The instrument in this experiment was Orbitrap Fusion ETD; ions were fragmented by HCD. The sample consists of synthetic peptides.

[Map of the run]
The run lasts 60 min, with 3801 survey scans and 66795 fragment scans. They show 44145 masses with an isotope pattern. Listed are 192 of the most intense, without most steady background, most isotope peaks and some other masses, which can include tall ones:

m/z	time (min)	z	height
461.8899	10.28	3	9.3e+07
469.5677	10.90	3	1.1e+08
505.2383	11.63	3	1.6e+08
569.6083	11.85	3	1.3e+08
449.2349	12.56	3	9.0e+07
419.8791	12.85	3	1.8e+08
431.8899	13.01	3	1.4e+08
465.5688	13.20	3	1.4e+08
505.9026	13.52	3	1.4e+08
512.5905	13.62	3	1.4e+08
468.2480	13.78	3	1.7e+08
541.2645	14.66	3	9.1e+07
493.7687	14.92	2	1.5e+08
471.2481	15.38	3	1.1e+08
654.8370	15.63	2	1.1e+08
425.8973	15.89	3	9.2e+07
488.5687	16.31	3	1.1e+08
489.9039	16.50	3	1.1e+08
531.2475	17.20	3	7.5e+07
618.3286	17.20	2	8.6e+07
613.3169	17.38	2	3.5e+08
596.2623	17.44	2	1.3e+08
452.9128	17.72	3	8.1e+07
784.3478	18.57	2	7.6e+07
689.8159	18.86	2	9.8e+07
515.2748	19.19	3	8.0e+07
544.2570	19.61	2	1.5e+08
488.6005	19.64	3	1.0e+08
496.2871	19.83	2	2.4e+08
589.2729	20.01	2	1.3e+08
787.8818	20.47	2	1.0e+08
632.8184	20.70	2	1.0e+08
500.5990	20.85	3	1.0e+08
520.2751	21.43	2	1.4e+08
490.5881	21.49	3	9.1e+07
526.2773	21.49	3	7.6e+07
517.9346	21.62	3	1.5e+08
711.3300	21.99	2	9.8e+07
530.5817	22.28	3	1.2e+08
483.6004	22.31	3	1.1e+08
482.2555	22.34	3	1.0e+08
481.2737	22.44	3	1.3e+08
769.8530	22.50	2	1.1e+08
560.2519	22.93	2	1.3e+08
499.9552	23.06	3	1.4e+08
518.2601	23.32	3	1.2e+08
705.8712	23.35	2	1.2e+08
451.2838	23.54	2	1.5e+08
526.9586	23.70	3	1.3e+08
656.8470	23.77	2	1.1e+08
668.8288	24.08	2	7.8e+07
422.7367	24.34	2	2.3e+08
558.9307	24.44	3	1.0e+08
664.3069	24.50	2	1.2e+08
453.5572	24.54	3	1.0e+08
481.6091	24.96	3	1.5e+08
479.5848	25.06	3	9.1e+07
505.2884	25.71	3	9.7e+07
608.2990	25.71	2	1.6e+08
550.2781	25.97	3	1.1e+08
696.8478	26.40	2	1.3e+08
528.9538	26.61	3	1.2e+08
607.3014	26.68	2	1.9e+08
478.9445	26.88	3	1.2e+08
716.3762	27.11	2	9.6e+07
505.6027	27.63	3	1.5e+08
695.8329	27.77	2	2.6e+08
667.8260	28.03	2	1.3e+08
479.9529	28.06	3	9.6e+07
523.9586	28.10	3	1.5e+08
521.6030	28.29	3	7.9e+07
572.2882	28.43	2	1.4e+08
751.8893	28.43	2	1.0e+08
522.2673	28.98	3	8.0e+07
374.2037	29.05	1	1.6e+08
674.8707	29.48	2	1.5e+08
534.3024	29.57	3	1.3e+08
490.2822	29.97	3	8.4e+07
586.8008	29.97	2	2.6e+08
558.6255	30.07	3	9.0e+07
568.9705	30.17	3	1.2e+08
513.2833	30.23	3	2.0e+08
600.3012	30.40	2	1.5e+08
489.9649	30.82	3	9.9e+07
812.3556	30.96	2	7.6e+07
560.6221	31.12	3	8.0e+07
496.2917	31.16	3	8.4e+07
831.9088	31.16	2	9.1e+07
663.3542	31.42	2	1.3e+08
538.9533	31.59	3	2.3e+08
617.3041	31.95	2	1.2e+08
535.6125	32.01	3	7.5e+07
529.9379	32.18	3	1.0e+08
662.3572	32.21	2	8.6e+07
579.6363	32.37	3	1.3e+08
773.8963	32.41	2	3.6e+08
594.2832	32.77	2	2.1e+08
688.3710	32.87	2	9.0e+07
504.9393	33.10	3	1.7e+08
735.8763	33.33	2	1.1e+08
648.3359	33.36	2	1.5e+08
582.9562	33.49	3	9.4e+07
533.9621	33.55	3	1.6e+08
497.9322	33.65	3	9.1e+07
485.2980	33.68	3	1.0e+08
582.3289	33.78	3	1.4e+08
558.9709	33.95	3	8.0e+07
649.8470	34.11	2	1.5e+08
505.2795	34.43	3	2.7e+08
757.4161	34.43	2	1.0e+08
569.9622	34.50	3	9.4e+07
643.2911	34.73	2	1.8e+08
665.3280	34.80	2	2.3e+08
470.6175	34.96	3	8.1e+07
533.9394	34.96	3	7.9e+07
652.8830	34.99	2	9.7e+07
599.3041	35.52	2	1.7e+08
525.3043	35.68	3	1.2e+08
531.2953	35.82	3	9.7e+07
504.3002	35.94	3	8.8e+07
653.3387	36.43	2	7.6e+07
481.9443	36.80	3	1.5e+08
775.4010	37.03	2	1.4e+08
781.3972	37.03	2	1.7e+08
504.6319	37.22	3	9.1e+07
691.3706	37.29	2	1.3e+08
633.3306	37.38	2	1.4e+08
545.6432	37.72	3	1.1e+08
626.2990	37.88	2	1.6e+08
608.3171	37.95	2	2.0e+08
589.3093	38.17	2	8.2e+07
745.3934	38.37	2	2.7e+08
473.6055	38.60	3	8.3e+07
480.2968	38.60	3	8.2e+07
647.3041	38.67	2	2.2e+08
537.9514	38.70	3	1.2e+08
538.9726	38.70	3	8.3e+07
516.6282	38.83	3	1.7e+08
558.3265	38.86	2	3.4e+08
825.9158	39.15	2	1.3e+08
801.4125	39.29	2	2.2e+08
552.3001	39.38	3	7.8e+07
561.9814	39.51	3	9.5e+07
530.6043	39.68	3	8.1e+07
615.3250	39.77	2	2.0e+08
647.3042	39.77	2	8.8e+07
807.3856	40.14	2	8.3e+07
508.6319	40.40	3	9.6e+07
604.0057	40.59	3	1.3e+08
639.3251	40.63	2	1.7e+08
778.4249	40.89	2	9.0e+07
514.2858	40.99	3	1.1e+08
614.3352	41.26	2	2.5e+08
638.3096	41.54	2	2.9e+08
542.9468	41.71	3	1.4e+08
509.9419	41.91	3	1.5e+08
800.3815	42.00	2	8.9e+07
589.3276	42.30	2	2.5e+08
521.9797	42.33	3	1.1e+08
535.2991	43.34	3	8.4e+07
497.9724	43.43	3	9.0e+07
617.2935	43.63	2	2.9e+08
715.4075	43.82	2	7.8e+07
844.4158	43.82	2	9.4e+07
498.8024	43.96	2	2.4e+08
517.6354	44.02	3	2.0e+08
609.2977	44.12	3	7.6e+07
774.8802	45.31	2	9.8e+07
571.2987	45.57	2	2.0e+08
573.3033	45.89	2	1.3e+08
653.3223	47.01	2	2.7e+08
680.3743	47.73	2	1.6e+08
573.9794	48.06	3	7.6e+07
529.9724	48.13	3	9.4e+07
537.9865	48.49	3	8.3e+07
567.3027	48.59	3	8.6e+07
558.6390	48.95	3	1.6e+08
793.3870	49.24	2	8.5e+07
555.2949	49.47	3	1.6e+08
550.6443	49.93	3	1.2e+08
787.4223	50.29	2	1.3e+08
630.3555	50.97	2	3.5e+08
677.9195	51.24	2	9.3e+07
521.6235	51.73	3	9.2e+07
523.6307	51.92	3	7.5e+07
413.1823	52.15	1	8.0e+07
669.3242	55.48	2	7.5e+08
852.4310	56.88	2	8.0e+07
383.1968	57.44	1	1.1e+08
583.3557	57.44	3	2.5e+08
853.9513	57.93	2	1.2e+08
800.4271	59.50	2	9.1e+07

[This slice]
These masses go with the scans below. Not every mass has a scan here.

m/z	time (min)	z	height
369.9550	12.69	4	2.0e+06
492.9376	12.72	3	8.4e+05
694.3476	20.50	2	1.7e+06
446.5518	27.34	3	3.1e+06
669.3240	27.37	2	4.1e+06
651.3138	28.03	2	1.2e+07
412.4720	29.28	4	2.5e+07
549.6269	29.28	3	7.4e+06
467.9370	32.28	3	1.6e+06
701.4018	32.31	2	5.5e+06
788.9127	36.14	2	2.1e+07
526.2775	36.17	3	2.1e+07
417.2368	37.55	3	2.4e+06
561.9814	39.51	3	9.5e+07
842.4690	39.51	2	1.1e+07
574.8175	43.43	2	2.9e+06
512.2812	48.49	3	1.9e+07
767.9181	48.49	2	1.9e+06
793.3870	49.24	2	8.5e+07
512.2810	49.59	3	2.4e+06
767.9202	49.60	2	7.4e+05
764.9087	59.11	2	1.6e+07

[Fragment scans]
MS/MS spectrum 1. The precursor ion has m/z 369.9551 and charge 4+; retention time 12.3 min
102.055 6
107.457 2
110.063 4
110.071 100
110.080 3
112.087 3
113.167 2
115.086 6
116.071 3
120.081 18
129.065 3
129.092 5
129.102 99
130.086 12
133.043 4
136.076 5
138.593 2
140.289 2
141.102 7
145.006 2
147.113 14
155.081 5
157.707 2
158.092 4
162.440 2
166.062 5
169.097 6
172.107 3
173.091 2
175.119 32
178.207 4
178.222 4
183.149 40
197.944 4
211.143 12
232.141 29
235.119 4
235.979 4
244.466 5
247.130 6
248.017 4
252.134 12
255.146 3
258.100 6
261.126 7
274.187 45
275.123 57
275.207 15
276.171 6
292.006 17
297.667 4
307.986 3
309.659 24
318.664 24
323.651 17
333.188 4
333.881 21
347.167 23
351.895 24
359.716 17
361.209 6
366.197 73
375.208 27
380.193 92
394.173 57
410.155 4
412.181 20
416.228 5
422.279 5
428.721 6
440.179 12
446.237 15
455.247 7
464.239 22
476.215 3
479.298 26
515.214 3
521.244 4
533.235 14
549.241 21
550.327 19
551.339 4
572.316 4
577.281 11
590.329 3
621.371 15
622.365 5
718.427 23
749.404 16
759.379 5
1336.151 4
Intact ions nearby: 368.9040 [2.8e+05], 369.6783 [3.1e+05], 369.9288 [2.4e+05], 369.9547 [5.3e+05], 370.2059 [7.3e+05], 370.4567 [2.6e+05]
Suggested sequence: HHHHPLPAAGFKK (confidence 99%)
Identified fragments: 110.071 imm. H, 120.081 imm. F, 129.065 internal AG, 129.102 y1-H2O, 130.086 y1-NH3, 141.102 internal PA-CO, 147.113 y1, 169.097 internal PA, 183.149 internal PL-CO, 211.143 internal PL, 235.119 internal HP, 247.130 a2, 275.123 b2, 275.207 y2, 276.171 internal FK, 323.651 b5++, 333.188 internal GFK, 347.167 internal AAGF, 359.716 y7++, 380.193 b6++, 394.173 b3-H2O, 412.181 b3, 422.279 y3, 428.721 b7++, 464.239 b8++, 479.298 y4, 521.244 a4, 549.241 b4, 550.327 y5, 551.339 y5 isotope, 572.316 internal PAAGFK, 621.371 y6, 622.365 y6 isotope, 718.427 y7, 759.379 b6

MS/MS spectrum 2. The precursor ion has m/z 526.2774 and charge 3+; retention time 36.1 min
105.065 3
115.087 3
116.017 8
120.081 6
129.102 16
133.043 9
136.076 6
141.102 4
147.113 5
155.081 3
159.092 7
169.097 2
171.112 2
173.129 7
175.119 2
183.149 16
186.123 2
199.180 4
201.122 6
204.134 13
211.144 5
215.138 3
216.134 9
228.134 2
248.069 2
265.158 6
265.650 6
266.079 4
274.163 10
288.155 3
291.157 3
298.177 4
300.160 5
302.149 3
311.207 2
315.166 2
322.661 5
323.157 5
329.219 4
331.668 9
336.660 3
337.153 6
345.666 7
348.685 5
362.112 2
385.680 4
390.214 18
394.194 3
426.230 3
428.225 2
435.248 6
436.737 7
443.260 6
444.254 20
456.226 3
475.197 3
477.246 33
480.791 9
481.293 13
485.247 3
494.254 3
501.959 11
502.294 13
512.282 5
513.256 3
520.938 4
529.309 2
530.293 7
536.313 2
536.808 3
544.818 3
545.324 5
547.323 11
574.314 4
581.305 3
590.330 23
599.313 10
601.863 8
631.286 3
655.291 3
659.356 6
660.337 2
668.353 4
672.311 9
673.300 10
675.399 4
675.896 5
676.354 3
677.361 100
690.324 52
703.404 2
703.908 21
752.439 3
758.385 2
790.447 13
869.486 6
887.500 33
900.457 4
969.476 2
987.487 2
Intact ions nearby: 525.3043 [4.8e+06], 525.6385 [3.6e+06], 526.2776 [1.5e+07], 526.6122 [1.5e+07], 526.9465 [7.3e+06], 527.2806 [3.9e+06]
Suggested sequence: SKINSC(+57.02)PLSLSWGK (confidence 99%)
Identified fragments: 129.102 y1-H2O, 133.043 imm. C(cam), 147.113 y1, 159.092 imm. W, 173.129 internal LS-CO, 183.149 internal PL-CO, 186.123 y2-H2O, 201.122 internal LS, 204.134 y2, 211.144 internal PL, 216.134 b2, 228.134 internal IN, 248.069 internal SC(+57.02), 265.650 b5++, 288.155 internal SLS, 298.177 internal PLS, 311.207 b3-H2O, 315.166 internal INS, 329.219 b3, 336.660 b6-H2O++, 337.153 b6-NH3++, 345.666 b6++, 362.112 internal NSC(+57.02), 385.680 b7-NH3++, 390.214 y3, 394.194 b7++, 426.230 b4-NH3, 435.248 y8-H2O++, 443.260 b4, 444.254 y8++, 475.197 internal INSC(+57.02), 477.246 y4, 485.247 b9-H2O++, 494.254 b9++, 502.294 a5, 512.282 b5-H2O, 530.293 b5, 590.330 y5, 659.356 y6-H2O, 660.337 y6-NH3, 672.311 b6-H2O, 673.300 b6-NH3, 677.361 y6, 690.324 b6, 790.447 y7, 869.486 y8-H2O, 887.500 y8, 900.457 b8, 969.476 b9-H2O, 987.487 b9

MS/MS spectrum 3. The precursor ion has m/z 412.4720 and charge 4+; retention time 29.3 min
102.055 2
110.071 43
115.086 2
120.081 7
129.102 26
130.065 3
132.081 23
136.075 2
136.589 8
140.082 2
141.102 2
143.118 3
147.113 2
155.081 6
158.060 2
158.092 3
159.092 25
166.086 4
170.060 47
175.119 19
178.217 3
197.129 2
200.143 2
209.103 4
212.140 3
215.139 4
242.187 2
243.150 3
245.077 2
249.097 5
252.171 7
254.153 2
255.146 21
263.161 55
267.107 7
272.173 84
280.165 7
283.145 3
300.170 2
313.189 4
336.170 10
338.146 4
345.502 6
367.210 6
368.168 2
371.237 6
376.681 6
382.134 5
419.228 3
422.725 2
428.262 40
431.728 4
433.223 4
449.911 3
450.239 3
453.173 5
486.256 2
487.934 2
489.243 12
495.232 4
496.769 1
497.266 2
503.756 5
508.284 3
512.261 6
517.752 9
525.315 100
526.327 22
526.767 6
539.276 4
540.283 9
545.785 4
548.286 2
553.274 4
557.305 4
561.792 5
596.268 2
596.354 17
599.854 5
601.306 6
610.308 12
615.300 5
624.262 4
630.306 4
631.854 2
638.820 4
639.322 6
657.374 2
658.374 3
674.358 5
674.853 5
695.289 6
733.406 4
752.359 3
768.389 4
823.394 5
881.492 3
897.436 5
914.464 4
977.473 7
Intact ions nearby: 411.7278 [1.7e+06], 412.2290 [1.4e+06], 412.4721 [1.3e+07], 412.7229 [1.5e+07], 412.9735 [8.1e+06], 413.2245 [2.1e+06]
Suggested sequence: WIKEIDEHAPGVPR (confidence 99%)
Identified fragments: 102.055 imm. E, 110.071 imm. H, 136.589 y2++, 155.081 internal PG, 158.092 y1-NH3, 159.092 imm. W, 175.119 y1, 197.129 internal VP, 209.103 internal HA, 242.187 internal IK, 245.077 internal DE, 249.097 internal EH-H2O, 254.153 internal PGV, 255.146 y2-NH3, 263.161 y5++, 267.107 internal EH, 272.173 y2, 300.170 b2, 338.146 internal EHA, 367.210 y7++, 371.237 y3, 382.134 internal DEH, 422.725 y8-H2O++, 428.262 b3, 431.728 y8++, 449.911 y12+++, 450.239 y12+++ isotope, 453.173 internal DEHA, 486.256 internal KEID, 489.243 y9++, 508.284 y5-NH3, 517.752 b8-NH3++, 525.315 y5, 526.327 y5 isotope, 540.283 b4-NH3, 545.785 y10++, 553.274 b9-NH3++, 557.305 b4, 561.792 b9++, 596.354 y6, 601.306 b10-H2O++, 610.308 b10++, 630.306 b11-NH3++, 638.820 b11++, 639.322 b11++ isotope, 674.358 y12++, 674.853 y12++ isotope, 733.406 y7, 768.389 b6-NH3, 897.436 b7-NH3, 914.464 b7, 977.473 y9

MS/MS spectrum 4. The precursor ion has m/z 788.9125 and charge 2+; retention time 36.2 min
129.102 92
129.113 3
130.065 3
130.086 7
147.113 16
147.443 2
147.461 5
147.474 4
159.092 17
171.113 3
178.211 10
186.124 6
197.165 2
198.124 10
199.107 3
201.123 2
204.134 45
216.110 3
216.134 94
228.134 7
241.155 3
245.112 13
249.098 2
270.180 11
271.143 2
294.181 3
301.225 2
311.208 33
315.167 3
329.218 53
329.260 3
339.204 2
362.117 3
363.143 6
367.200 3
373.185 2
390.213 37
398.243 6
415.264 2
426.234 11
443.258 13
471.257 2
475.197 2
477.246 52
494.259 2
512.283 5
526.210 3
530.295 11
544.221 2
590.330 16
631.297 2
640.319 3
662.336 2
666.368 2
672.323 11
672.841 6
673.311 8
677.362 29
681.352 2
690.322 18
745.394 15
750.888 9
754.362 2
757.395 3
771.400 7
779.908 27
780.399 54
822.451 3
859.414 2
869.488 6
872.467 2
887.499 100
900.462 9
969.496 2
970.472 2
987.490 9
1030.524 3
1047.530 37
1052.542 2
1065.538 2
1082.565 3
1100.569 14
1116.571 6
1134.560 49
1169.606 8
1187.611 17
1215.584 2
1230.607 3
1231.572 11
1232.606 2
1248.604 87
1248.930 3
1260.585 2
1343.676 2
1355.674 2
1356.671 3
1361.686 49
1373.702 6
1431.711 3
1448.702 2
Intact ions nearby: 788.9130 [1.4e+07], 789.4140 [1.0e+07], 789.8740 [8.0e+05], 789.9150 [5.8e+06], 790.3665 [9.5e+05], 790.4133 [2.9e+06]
The same neutral mass as scan 2, at another charge and at about the same time. Recurring here: scan 2's b9, y1, y2, y3, y4, y5, y6 and y8.
Suggested sequence: SKINSC(+57.02)PLSLSWGK (confidence 99%)
Identified fragments: 129.102 y1-H2O, 130.086 y1-NH3, 147.113 y1, 159.092 imm. W, 186.124 y2-H2O, 198.124 b2-H2O, 199.107 b2-NH3, 201.123 internal LS, 204.134 y2, 216.134 b2, 228.134 internal IN, 301.225 a3, 311.208 b3-H2O, 315.167 internal INS, 329.218 b3, 362.117 internal NSC(+57.02), 373.185 y3-NH3, 390.213 y3, 415.264 a4, 426.234 b4-NH3, 443.258 b4, 475.197 internal INSC(+57.02), 477.246 y4, 512.283 b5-H2O, 530.295 b5, 590.330 y5, 662.336 a6, 672.841 y12-NH3++, 677.362 y6, 681.352 y12++, 690.322 b6, 745.394 y13++, 779.908 prec-H2O++, 780.399 prec-NH3++, 869.488 y8-H2O, 872.467 a8, 887.499 y8, 900.462 b8, 970.472 b9-NH3, 987.490 b9, 1047.530 y9, 1082.565 b10-H2O, 1100.569 b10, 1134.560 y10, 1169.606 b11-H2O, 1187.611 b11, 1231.572 y11-NH3, 1248.604 y11, 1343.676 y12-H2O, 1355.674 b12-H2O, 1356.671 b12-NH3, 1361.686 y12, 1373.702 b12

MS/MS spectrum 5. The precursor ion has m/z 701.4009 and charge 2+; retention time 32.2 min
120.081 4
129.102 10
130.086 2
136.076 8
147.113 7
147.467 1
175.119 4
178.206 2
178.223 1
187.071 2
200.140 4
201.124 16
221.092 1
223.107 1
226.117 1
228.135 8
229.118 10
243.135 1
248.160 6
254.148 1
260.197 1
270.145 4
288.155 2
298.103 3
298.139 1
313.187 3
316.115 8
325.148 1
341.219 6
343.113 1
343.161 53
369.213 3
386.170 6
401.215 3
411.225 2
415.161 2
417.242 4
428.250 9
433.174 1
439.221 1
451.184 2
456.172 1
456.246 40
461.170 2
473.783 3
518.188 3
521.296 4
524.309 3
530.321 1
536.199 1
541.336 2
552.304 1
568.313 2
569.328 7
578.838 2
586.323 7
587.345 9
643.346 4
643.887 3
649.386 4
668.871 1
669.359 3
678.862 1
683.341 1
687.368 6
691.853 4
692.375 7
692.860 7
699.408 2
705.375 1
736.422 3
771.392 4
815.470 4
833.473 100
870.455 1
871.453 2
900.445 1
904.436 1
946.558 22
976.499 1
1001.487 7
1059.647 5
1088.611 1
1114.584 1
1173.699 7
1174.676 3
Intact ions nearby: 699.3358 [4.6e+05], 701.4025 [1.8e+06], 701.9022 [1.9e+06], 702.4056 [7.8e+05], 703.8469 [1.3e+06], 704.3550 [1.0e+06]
Suggested sequence: DINLLPSKSSVTK (confidence 99%)
Identified fragments: 129.102 y1-H2O, 130.086 y1-NH3, 147.113 y1, 200.140 internal IN-CO, 201.124 a2, 228.135 internal IN, 229.118 b2, 248.160 y2, 270.145 internal SVT-H2O, 288.155 internal SVT, 313.187 internal PSK, 325.148 b3-H2O, 341.219 internal INL, 343.161 b3, 417.242 y8++, 428.250 a4, 439.221 b4-NH3, 456.246 b4, 473.783 y9++, 521.296 y5, 530.321 y10++, 541.336 a5, 552.304 b5-NH3, 569.328 b5, 578.838 y11-NH3++, 586.323 internal PSKSSV, 587.345 y11++, 643.887 y12++, 649.386 y6, 736.422 y7, 815.470 y8-H2O, 833.473 y8, 946.558 y9, 1059.647 y10, 1173.699 y11

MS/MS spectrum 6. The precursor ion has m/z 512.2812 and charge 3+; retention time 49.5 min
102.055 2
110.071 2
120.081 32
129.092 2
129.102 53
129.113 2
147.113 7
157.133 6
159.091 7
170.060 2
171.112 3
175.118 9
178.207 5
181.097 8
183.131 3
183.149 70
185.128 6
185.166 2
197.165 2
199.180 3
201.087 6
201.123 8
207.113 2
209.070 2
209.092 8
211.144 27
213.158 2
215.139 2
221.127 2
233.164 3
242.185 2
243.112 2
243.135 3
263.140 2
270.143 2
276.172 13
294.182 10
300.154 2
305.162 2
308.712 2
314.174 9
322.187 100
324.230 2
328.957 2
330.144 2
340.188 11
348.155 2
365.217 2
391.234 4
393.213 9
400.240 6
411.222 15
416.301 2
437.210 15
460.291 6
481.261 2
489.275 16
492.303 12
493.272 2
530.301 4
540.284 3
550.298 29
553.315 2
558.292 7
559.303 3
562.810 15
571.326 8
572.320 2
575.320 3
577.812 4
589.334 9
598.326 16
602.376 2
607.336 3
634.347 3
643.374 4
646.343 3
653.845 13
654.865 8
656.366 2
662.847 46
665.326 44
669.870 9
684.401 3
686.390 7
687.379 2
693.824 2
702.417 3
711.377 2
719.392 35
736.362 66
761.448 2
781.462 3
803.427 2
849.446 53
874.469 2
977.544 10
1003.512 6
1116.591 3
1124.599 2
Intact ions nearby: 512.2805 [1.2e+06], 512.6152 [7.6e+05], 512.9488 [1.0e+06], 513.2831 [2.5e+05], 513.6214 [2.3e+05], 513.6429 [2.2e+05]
Suggested sequence: PLEAFKLADLDFR (confidence 99%)
Identified fragments: 102.055 imm. E, 120.081 imm. F, 129.113 imm. R, 157.133 internal LA-CO, 175.118 y1, 183.149 a2, 185.128 internal LA, 201.087 internal EA, 211.144 b2, 215.139 internal LE-CO, 242.185 internal KL, 243.135 internal LE, 276.172 internal FK, 300.154 internal LAD, 305.162 y2-NH3, 314.174 internal LEA, 322.187 y2, 330.144 internal EAF-H2O, 340.188 b3, 348.155 internal EAF, 391.234 b7-H2O++, 393.213 b4-H2O, 400.240 b7++, 411.222 b4, 437.210 y3, 460.291 internal AFKL, 489.275 y8++, 493.272 b9++, 530.301 a5, 540.284 b5-H2O, 550.298 y4, 558.292 b5, 559.303 b5 isotope, 562.810 y9++, 598.326 y10++, 607.336 b11++, 653.845 y11-H2O++, 662.847 y11++, 665.326 y5, 686.390 b6, 719.392 y12++, 736.362 y6, 781.462 b7-H2O, 849.446 y7, 977.544 y8, 1124.599 y9

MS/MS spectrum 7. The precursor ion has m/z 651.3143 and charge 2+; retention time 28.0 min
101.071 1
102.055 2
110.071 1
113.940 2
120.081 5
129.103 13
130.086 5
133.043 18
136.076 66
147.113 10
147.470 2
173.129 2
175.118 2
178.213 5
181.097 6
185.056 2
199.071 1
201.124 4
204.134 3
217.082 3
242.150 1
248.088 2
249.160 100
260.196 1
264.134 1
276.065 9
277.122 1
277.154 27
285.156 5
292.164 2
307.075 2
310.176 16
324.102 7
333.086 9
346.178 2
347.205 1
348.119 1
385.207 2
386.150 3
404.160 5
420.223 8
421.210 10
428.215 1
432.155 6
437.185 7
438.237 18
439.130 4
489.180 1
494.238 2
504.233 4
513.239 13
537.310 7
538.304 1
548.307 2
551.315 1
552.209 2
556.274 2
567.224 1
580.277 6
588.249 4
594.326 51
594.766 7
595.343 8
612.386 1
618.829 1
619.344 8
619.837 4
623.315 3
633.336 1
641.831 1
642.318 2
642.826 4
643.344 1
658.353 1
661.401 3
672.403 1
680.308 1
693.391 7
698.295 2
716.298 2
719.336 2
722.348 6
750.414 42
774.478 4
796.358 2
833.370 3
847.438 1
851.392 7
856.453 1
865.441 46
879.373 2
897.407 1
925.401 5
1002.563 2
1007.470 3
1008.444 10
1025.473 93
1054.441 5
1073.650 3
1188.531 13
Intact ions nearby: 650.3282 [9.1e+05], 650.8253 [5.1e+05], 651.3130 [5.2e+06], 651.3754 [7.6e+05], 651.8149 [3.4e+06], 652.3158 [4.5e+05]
Suggested sequence: LYC(+57.02)DGVGVQYK (confidence 99%)
Identified fragments: 101.071 imm. Q, 129.103 y1-H2O, 130.086 y1-NH3, 133.043 imm. C(cam), 136.076 imm. Y, 147.113 y1, 249.160 a2, 276.065 internal C(+57.02)D, 277.154 b2, 285.156 internal GVQ, 292.164 y2-H2O, 310.176 y2, 324.102 internal YC(+57.02), 333.086 internal C(+57.02)DG, 420.223 y3-H2O, 421.210 y3-NH3, 432.155 internal C(+57.02)DGV, 437.185 b3, 438.237 y3, 439.130 internal YC(+57.02)D, 504.233 y9-H2O++, 513.239 y9++, 552.209 b4, 594.326 y5, 594.766 y10++, 693.391 y6, 750.414 y7, 847.438 y8-H2O, 865.441 y8, 1007.470 y9-H2O, 1008.444 y9-NH3, 1025.473 y9, 1188.531 y10

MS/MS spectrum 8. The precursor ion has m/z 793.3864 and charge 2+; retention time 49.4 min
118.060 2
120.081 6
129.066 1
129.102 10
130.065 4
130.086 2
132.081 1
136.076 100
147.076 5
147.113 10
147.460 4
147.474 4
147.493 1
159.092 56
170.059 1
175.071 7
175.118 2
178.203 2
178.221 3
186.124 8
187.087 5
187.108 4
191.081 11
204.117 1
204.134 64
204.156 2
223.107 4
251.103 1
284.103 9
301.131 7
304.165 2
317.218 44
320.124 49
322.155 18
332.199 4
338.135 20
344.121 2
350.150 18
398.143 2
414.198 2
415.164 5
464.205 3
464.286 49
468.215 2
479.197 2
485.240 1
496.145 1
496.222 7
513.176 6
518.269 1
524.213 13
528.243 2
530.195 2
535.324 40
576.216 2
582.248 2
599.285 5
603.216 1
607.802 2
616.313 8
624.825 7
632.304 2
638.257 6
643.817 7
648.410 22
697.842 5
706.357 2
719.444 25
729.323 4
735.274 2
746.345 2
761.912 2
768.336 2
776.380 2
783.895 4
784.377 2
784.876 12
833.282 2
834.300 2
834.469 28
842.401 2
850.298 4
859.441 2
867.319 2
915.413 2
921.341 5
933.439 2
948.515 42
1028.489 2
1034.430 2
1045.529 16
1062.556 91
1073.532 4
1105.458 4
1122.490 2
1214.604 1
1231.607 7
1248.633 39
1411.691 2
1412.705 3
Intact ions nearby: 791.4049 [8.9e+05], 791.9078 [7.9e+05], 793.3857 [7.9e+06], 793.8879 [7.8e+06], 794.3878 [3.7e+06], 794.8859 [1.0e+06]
Suggested sequence: SSYWNNDALAFLGK (confidence 99%)
Identified fragments: 120.081 imm. F, 129.102 y1-H2O, 130.086 y1-NH3, 136.076 imm. Y, 147.076 a2, 147.113 y1, 159.092 imm. W, 175.071 b2, 186.124 y2-H2O, 187.108 y2-NH3, 204.134 y2, 223.107 internal SY-CO, 251.103 internal SY, 301.131 internal WN, 317.218 y3, 320.124 b3-H2O, 322.155 internal YW-CO, 332.199 internal LAF, 338.135 b3, 344.121 internal NND, 350.150 internal YW, 414.198 internal NDAL, 415.164 internal NNDA, 464.286 y4, 496.222 a4, 524.213 b4, 530.195 internal WNND, 535.324 y5, 616.313 y11-NH3++, 624.825 y11++, 638.257 b5, 648.410 y6, 697.842 y12-NH3++, 706.357 y12++, 719.444 y7, 735.274 b6-NH3, 784.377 prec-H2O++, 784.876 prec-NH3++, 834.469 y8, 850.298 b7-NH3, 867.319 b7, 921.341 b8-NH3, 948.515 y9, 1034.430 b9-NH3, 1045.529 y10-NH3, 1062.556 y10, 1105.458 b10-NH3, 1122.490 b10, 1231.607 y11-NH3, 1248.633 y11, 1411.691 y12, 1412.705 y12 isotope

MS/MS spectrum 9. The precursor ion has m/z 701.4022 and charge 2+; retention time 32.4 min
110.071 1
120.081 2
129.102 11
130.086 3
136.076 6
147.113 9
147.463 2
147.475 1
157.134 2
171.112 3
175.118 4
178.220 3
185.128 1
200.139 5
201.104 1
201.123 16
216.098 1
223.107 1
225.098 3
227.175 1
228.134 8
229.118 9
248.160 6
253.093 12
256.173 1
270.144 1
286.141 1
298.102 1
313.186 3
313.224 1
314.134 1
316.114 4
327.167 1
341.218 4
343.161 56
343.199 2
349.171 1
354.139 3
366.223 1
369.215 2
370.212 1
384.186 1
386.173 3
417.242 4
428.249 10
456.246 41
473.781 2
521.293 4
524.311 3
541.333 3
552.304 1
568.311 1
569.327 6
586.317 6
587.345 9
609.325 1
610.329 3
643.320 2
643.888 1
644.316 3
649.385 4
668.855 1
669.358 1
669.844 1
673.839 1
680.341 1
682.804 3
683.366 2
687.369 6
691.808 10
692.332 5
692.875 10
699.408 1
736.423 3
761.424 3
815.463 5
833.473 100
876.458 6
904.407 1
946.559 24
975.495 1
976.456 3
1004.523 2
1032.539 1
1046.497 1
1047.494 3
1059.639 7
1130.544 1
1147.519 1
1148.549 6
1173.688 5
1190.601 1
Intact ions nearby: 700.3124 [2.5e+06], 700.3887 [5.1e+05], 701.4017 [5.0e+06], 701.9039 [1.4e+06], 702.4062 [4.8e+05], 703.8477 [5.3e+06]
Same precursor as scan 5 and at about the same time. Recurring here: scan 5's y8, y8++, y9, y9++, y10, y11, y11++ and y12++.
Suggested sequence: DINLLPSKSSVTK (confidence 99%)
Identified fragments: 129.102 y1-H2O, 130.086 y1-NH3, 147.113 y1, 200.139 internal IN-CO, 201.123 a2, 227.175 internal LL, 228.134 internal IN, 229.118 b2, 248.160 y2, 313.186 internal PSK, 341.218 internal INL, 343.161 b3, 417.242 y8++, 428.249 a4, 456.246 b4, 473.781 y9++, 521.293 y5, 541.333 a5, 552.304 b5-NH3, 569.327 b5, 586.317 internal PSKSSV, 587.345 y11++, 643.888 y12++, 649.385 y6, 736.423 y7, 815.463 y8-H2O, 833.473 y8, 946.559 y9, 1059.639 y10, 1173.688 y11

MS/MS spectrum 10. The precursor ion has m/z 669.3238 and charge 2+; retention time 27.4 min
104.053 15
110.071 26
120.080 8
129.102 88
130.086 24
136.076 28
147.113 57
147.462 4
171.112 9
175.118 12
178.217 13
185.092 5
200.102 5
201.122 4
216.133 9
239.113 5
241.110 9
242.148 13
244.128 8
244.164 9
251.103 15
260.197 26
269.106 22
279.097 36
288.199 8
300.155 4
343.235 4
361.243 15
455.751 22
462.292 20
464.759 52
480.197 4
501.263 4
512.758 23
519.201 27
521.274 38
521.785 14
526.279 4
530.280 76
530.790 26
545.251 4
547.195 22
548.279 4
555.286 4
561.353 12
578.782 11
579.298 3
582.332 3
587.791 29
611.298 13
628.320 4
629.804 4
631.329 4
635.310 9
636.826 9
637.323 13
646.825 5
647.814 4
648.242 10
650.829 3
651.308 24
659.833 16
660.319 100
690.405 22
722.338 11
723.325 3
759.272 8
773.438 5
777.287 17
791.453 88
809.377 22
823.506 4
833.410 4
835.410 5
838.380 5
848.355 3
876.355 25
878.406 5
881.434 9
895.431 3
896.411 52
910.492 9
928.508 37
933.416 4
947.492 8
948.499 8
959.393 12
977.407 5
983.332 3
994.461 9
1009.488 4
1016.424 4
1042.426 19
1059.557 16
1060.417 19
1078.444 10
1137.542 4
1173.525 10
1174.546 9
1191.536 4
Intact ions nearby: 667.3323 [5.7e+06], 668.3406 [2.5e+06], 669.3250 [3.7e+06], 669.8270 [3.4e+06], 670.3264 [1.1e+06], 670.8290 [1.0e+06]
Suggested sequence: YDMHTEVTTLK (confidence 99%)
Identified fragments: 104.053 imm. M, 110.071 imm. H, 129.102 y1-H2O, 130.086 y1-NH3, 136.076 imm. Y, 147.113 y1, 201.122 internal VT, 239.113 internal HT, 241.110 internal MH-CO, 251.103 a2, 260.197 y2, 269.106 internal MH, 279.097 b2, 343.235 y3-H2O, 361.243 y3, 455.751 y8-H2O++, 462.292 y4, 464.759 y8++, 480.197 b8-H2O++, 519.201 a4, 521.274 y9-H2O++, 521.785 y9-H2O++ isotope, 530.280 y9++, 530.790 y9++ isotope, 547.195 b4, 561.353 y5, 578.782 y10-H2O++, 587.791 y10++, 648.242 b5, 660.319 prec-H2O++, 690.405 y6, 759.272 b6-H2O, 773.438 y7-H2O, 777.287 b6, 791.453 y7, 848.355 a7, 876.355 b7, 910.492 y8-H2O, 928.508 y8, 959.393 b8-H2O, 977.407 b8, 1059.557 y9, 1078.444 b9, 1173.525 b10-H2O, 1174.546 b10-H2O isotope, 1191.536 b10

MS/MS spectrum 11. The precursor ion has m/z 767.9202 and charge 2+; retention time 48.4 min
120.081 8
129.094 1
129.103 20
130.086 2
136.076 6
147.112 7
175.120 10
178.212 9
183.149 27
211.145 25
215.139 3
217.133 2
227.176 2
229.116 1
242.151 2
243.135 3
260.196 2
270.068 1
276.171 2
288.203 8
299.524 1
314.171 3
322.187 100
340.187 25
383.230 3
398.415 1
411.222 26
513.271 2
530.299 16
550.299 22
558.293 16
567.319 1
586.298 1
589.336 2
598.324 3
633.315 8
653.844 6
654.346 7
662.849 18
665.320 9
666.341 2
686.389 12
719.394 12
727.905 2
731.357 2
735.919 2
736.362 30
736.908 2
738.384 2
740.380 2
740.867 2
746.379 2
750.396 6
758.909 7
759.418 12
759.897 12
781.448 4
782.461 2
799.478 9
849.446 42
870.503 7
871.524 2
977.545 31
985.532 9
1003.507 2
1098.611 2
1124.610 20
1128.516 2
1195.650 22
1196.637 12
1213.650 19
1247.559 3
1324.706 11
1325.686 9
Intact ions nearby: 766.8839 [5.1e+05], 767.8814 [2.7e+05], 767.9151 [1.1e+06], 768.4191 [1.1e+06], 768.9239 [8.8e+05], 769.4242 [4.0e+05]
The same neutral mass as scan 6, at another charge. Recurring here: scan 6's y5, y6, y7, y8, y9, y10++, y11++ and y12++.
Suggested sequence: PLEAFKLADLDFR (confidence 99%)
Identified fragments: 120.081 imm. F, 175.120 y1, 183.149 a2, 211.145 b2, 215.139 internal LE-CO, 229.116 internal DL, 243.135 internal LE, 276.171 internal FK, 314.171 internal LEA, 322.187 y2, 340.187 b3, 383.230 a4, 411.222 b4, 530.299 a5, 550.299 y4, 558.293 b5, 598.324 y10++, 653.844 y11-H2O++, 654.346 y11-NH3++, 662.849 y11++, 665.320 y5, 686.389 b6, 719.394 y12++, 736.362 y6, 758.909 prec-H2O++, 759.418 prec-NH3++, 781.448 b7-H2O, 782.461 b7-H2O isotope, 799.478 b7, 849.446 y7, 870.503 b8, 977.545 y8, 985.532 b9, 1098.611 b10, 1124.610 y9, 1195.650 y10, 1196.637 b11-NH3, 1213.650 b11, 1324.706 y11

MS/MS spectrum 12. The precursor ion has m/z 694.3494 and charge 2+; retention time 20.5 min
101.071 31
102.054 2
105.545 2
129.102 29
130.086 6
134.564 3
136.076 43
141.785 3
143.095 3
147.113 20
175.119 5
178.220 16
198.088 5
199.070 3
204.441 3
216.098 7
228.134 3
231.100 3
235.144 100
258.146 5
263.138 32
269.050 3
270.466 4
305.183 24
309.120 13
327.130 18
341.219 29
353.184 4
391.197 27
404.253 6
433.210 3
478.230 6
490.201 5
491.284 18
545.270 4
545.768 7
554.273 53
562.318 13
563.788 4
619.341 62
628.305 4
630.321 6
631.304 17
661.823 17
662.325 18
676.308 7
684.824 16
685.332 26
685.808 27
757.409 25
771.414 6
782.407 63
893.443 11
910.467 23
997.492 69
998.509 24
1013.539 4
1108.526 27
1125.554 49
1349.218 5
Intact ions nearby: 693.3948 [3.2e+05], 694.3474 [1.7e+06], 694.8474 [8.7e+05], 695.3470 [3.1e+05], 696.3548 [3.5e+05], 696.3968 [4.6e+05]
Suggested sequence: YVQSQYGASVSAK (confidence 99%)
Identified fragments: 101.071 imm. Q, 129.102 y1-H2O, 130.086 y1-NH3, 136.076 imm. Y, 147.113 y1, 198.088 internal QS-H2O, 216.098 internal QS, 228.134 internal VQ, 235.144 a2, 258.146 internal ASV, 263.138 b2, 305.183 y3, 391.197 b3, 404.253 y4, 478.230 b4, 491.284 y5, 554.273 y11-H2O++, 562.318 y6, 619.341 y7, 685.332 prec-H2O++, 782.407 y8, 893.443 y9-NH3, 910.467 y9, 997.492 y10, 998.509 y10 isotope, 1108.526 y11-NH3, 1125.554 y11

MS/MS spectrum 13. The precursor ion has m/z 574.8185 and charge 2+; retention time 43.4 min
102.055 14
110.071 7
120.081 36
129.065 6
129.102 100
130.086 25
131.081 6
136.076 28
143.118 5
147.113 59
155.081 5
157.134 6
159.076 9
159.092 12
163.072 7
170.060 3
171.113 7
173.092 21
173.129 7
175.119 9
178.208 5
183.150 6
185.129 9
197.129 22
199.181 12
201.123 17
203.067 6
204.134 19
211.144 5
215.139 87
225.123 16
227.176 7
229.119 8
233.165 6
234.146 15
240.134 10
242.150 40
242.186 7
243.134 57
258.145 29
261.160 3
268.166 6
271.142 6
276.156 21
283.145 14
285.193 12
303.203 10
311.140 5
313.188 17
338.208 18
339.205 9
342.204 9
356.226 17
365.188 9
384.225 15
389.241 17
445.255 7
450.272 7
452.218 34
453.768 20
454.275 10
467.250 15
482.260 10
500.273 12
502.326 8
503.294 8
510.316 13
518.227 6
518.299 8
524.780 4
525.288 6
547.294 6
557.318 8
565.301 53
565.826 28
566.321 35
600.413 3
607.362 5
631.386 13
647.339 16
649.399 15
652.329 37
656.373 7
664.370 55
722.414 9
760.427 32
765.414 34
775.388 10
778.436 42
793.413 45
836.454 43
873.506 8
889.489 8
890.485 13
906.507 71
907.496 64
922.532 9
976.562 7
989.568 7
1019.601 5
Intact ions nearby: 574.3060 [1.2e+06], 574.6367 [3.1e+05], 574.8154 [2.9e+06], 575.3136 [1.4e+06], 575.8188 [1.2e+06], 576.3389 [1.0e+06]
Suggested sequence: QLAAISDFVGK (confidence 98%)
Identified fragments: 120.081 imm. F, 129.102 y1-H2O, 130.086 y1-NH3, 147.113 y1, 204.134 y2, 225.123 b2-NH3, 242.150 b2, 285.193 a3, 303.203 y3, 313.188 b3, 356.226 a4, 384.225 b4, 450.272 y4, 547.294 y5-H2O, 565.301 y5, 652.329 y6, 765.414 y7, 836.454 y8, 907.496 y9

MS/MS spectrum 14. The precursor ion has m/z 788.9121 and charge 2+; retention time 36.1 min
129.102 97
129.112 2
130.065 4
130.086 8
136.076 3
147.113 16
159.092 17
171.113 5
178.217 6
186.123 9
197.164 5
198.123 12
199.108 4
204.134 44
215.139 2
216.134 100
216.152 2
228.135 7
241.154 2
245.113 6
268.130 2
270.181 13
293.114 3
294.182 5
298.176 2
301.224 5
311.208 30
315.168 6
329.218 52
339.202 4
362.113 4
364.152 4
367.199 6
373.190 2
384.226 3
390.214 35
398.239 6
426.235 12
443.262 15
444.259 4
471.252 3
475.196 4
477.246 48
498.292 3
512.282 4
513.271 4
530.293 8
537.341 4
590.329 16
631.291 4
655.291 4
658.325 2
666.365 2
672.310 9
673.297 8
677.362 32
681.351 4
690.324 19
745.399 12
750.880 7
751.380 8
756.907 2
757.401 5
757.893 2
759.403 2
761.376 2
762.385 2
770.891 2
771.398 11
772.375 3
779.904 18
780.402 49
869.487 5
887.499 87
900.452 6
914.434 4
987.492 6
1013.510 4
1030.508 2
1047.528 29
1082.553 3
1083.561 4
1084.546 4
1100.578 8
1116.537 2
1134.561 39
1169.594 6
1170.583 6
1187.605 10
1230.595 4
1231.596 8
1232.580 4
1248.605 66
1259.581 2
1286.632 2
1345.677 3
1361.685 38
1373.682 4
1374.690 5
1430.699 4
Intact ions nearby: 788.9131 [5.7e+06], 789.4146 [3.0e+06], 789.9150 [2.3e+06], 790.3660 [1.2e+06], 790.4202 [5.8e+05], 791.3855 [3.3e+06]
Same neutral mass as scan 2, at another charge and at about the same time. Recurring here: that scan's b9, y1, y2, y3, y4, y5, y6 and y8.
Suggested sequence: SKINSC(+57.02)PLSLSWGK (confidence 99%)
Identified fragments: 129.102 y1-H2O, 130.086 y1-NH3, 147.113 y1, 159.092 imm. W, 186.123 y2-H2O, 198.123 b2-H2O, 199.108 b2-NH3, 204.134 y2, 216.134 b2, 228.135 internal IN, 298.176 internal PLS, 301.224 a3, 311.208 b3-H2O, 315.168 internal INS, 329.218 b3, 362.113 internal NSC(+57.02), 373.190 y3-NH3, 390.214 y3, 426.235 b4-NH3, 443.262 b4, 444.259 b4 isotope, 475.196 internal INSC(+57.02), 477.246 y4, 498.292 internal PLSLS, 512.282 b5-H2O, 513.271 b5-NH3, 530.293 b5, 590.329 y5, 672.310 b6-H2O, 673.297 b6-NH3, 677.362 y6, 681.351 y12++, 690.324 b6, 745.399 y13++, 779.904 prec-H2O++, 780.402 prec-NH3++, 869.487 y8-H2O, 887.499 y8, 987.492 b9, 1030.508 y9-NH3, 1047.528 y9, 1100.578 b10, 1134.561 y10, 1169.594 b11-H2O, 1170.583 b11-NH3, 1187.605 b11, 1230.595 y11-H2O, 1248.605 y11, 1345.677 a12, 1361.685 y12, 1373.682 b12, 1374.690 b12 isotope, 1430.699 b13

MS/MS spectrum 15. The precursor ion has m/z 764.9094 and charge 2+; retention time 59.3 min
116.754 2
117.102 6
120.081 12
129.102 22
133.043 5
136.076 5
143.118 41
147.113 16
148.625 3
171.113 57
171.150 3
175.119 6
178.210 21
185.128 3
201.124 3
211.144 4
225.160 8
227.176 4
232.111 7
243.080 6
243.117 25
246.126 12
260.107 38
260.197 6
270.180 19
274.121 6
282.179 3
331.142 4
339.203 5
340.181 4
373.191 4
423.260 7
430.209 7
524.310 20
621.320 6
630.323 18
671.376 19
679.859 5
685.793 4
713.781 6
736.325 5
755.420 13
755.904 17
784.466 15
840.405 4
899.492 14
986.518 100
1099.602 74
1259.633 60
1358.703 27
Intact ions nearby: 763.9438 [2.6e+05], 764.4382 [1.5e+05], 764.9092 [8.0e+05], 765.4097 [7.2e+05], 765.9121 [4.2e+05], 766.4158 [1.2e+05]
Suggested sequence: AVVC(+57.02)LSDLFTYLK (confidence 99%)
Identified fragments: 120.081 imm. F, 129.102 y1-H2O, 133.043 imm. C(cam), 136.076 imm. Y, 143.118 a2, 147.113 y1, 171.113 b2, 201.124 internal LS, 232.111 internal VC(+57.02)-CO, 246.126 internal C(+57.02)L-CO, 260.107 internal VC(+57.02), 260.197 y2, 270.180 b3, 274.121 internal C(+57.02)L, 373.191 internal VC(+57.02)L, 423.260 y3, 430.209 b4, 524.310 y4, 621.320 y10-H2O++, 630.323 b6, 671.376 y5, 679.859 y11++, 755.904 prec-H2O++, 784.466 y6, 899.492 y7, 986.518 y8, 1099.602 y9, 1259.633 y10, 1358.703 y11

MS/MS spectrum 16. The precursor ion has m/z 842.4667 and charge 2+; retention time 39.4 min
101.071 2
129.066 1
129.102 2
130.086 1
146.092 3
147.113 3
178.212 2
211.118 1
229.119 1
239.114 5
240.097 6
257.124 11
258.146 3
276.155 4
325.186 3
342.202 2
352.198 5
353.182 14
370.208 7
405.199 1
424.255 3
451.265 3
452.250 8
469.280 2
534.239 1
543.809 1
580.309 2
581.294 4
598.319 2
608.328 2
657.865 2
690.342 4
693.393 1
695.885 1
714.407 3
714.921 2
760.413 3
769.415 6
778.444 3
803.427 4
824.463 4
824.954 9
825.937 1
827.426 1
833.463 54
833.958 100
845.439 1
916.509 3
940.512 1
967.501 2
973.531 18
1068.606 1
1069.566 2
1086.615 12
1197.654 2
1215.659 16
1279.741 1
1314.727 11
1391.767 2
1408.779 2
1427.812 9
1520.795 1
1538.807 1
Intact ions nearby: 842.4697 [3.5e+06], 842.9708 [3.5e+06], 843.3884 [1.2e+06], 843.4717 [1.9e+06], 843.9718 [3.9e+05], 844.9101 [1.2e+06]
Suggested sequence: QQLVELGLLREEEK (confidence 99%)
Identified fragments: 101.071 a1, 129.102 y1-H2O, 130.086 y1-NH3, 147.113 y1, 229.119 internal VE, 239.114 b2-H2O, 240.097 b2-NH3, 257.124 b2, 258.146 y2-H2O, 276.155 y2, 342.202 internal LVE, 352.198 b3-H2O, 353.182 b3-NH3, 370.208 b3, 405.199 y3, 451.265 b4-H2O, 452.250 b4-NH3, 469.280 b4, 534.239 y4, 543.809 y9++, 580.309 b5-H2O, 581.294 b5-NH3, 598.319 b5, 608.328 y10++, 657.865 y11++, 690.342 y5, 693.393 b6-H2O, 695.885 b12-H2O++, 714.407 y12++, 714.921 y12++ isotope, 760.413 b13-H2O++, 769.415 b13++, 778.444 y13++, 803.427 y6, 833.463 prec-H2O++, 833.958 prec-NH3++, 916.509 y7, 973.531 y8, 1068.606 y9-H2O, 1086.615 y9, 1197.654 y10-H2O, 1215.659 y10, 1279.741 b11, 1314.727 y11, 1391.767 b12-NH3, 1408.779 b12, 1427.812 y12, 1520.795 b13-NH3

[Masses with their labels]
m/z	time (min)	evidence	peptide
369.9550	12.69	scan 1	HHHHPLPAAGFKK
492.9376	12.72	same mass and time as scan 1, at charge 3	HHHHPLPAAGFKK
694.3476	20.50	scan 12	YVQSQYGASVSAK
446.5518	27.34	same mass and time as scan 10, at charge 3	YDMHTEVTTLK
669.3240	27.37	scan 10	YDMHTEVTTLK
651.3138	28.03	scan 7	LYC(+57.02)DGVGVQYK
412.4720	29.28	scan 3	WIKEIDEHAPGVPR
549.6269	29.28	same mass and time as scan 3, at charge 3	WIKEIDEHAPGVPR
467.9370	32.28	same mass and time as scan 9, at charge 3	DINLLPSKSSVTK
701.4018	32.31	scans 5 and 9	DINLLPSKSSVTK
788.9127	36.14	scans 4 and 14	SKINSC(+57.02)PLSLSWGK
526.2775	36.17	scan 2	SKINSC(+57.02)PLSLSWGK
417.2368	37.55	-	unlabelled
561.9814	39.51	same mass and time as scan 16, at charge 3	QQLVELGLLREEEK
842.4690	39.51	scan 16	QQLVELGLLREEEK
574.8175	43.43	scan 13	QLAAISDFVGK
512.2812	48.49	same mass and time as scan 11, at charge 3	PLEAFKLADLDFR
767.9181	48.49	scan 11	PLEAFKLADLDFR
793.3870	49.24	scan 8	SSYWNNDALAFLGK
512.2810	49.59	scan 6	PLEAFKLADLDFR
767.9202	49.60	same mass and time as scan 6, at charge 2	PLEAFKLADLDFR
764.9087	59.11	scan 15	AVVC(+57.02)LSDLFTYLK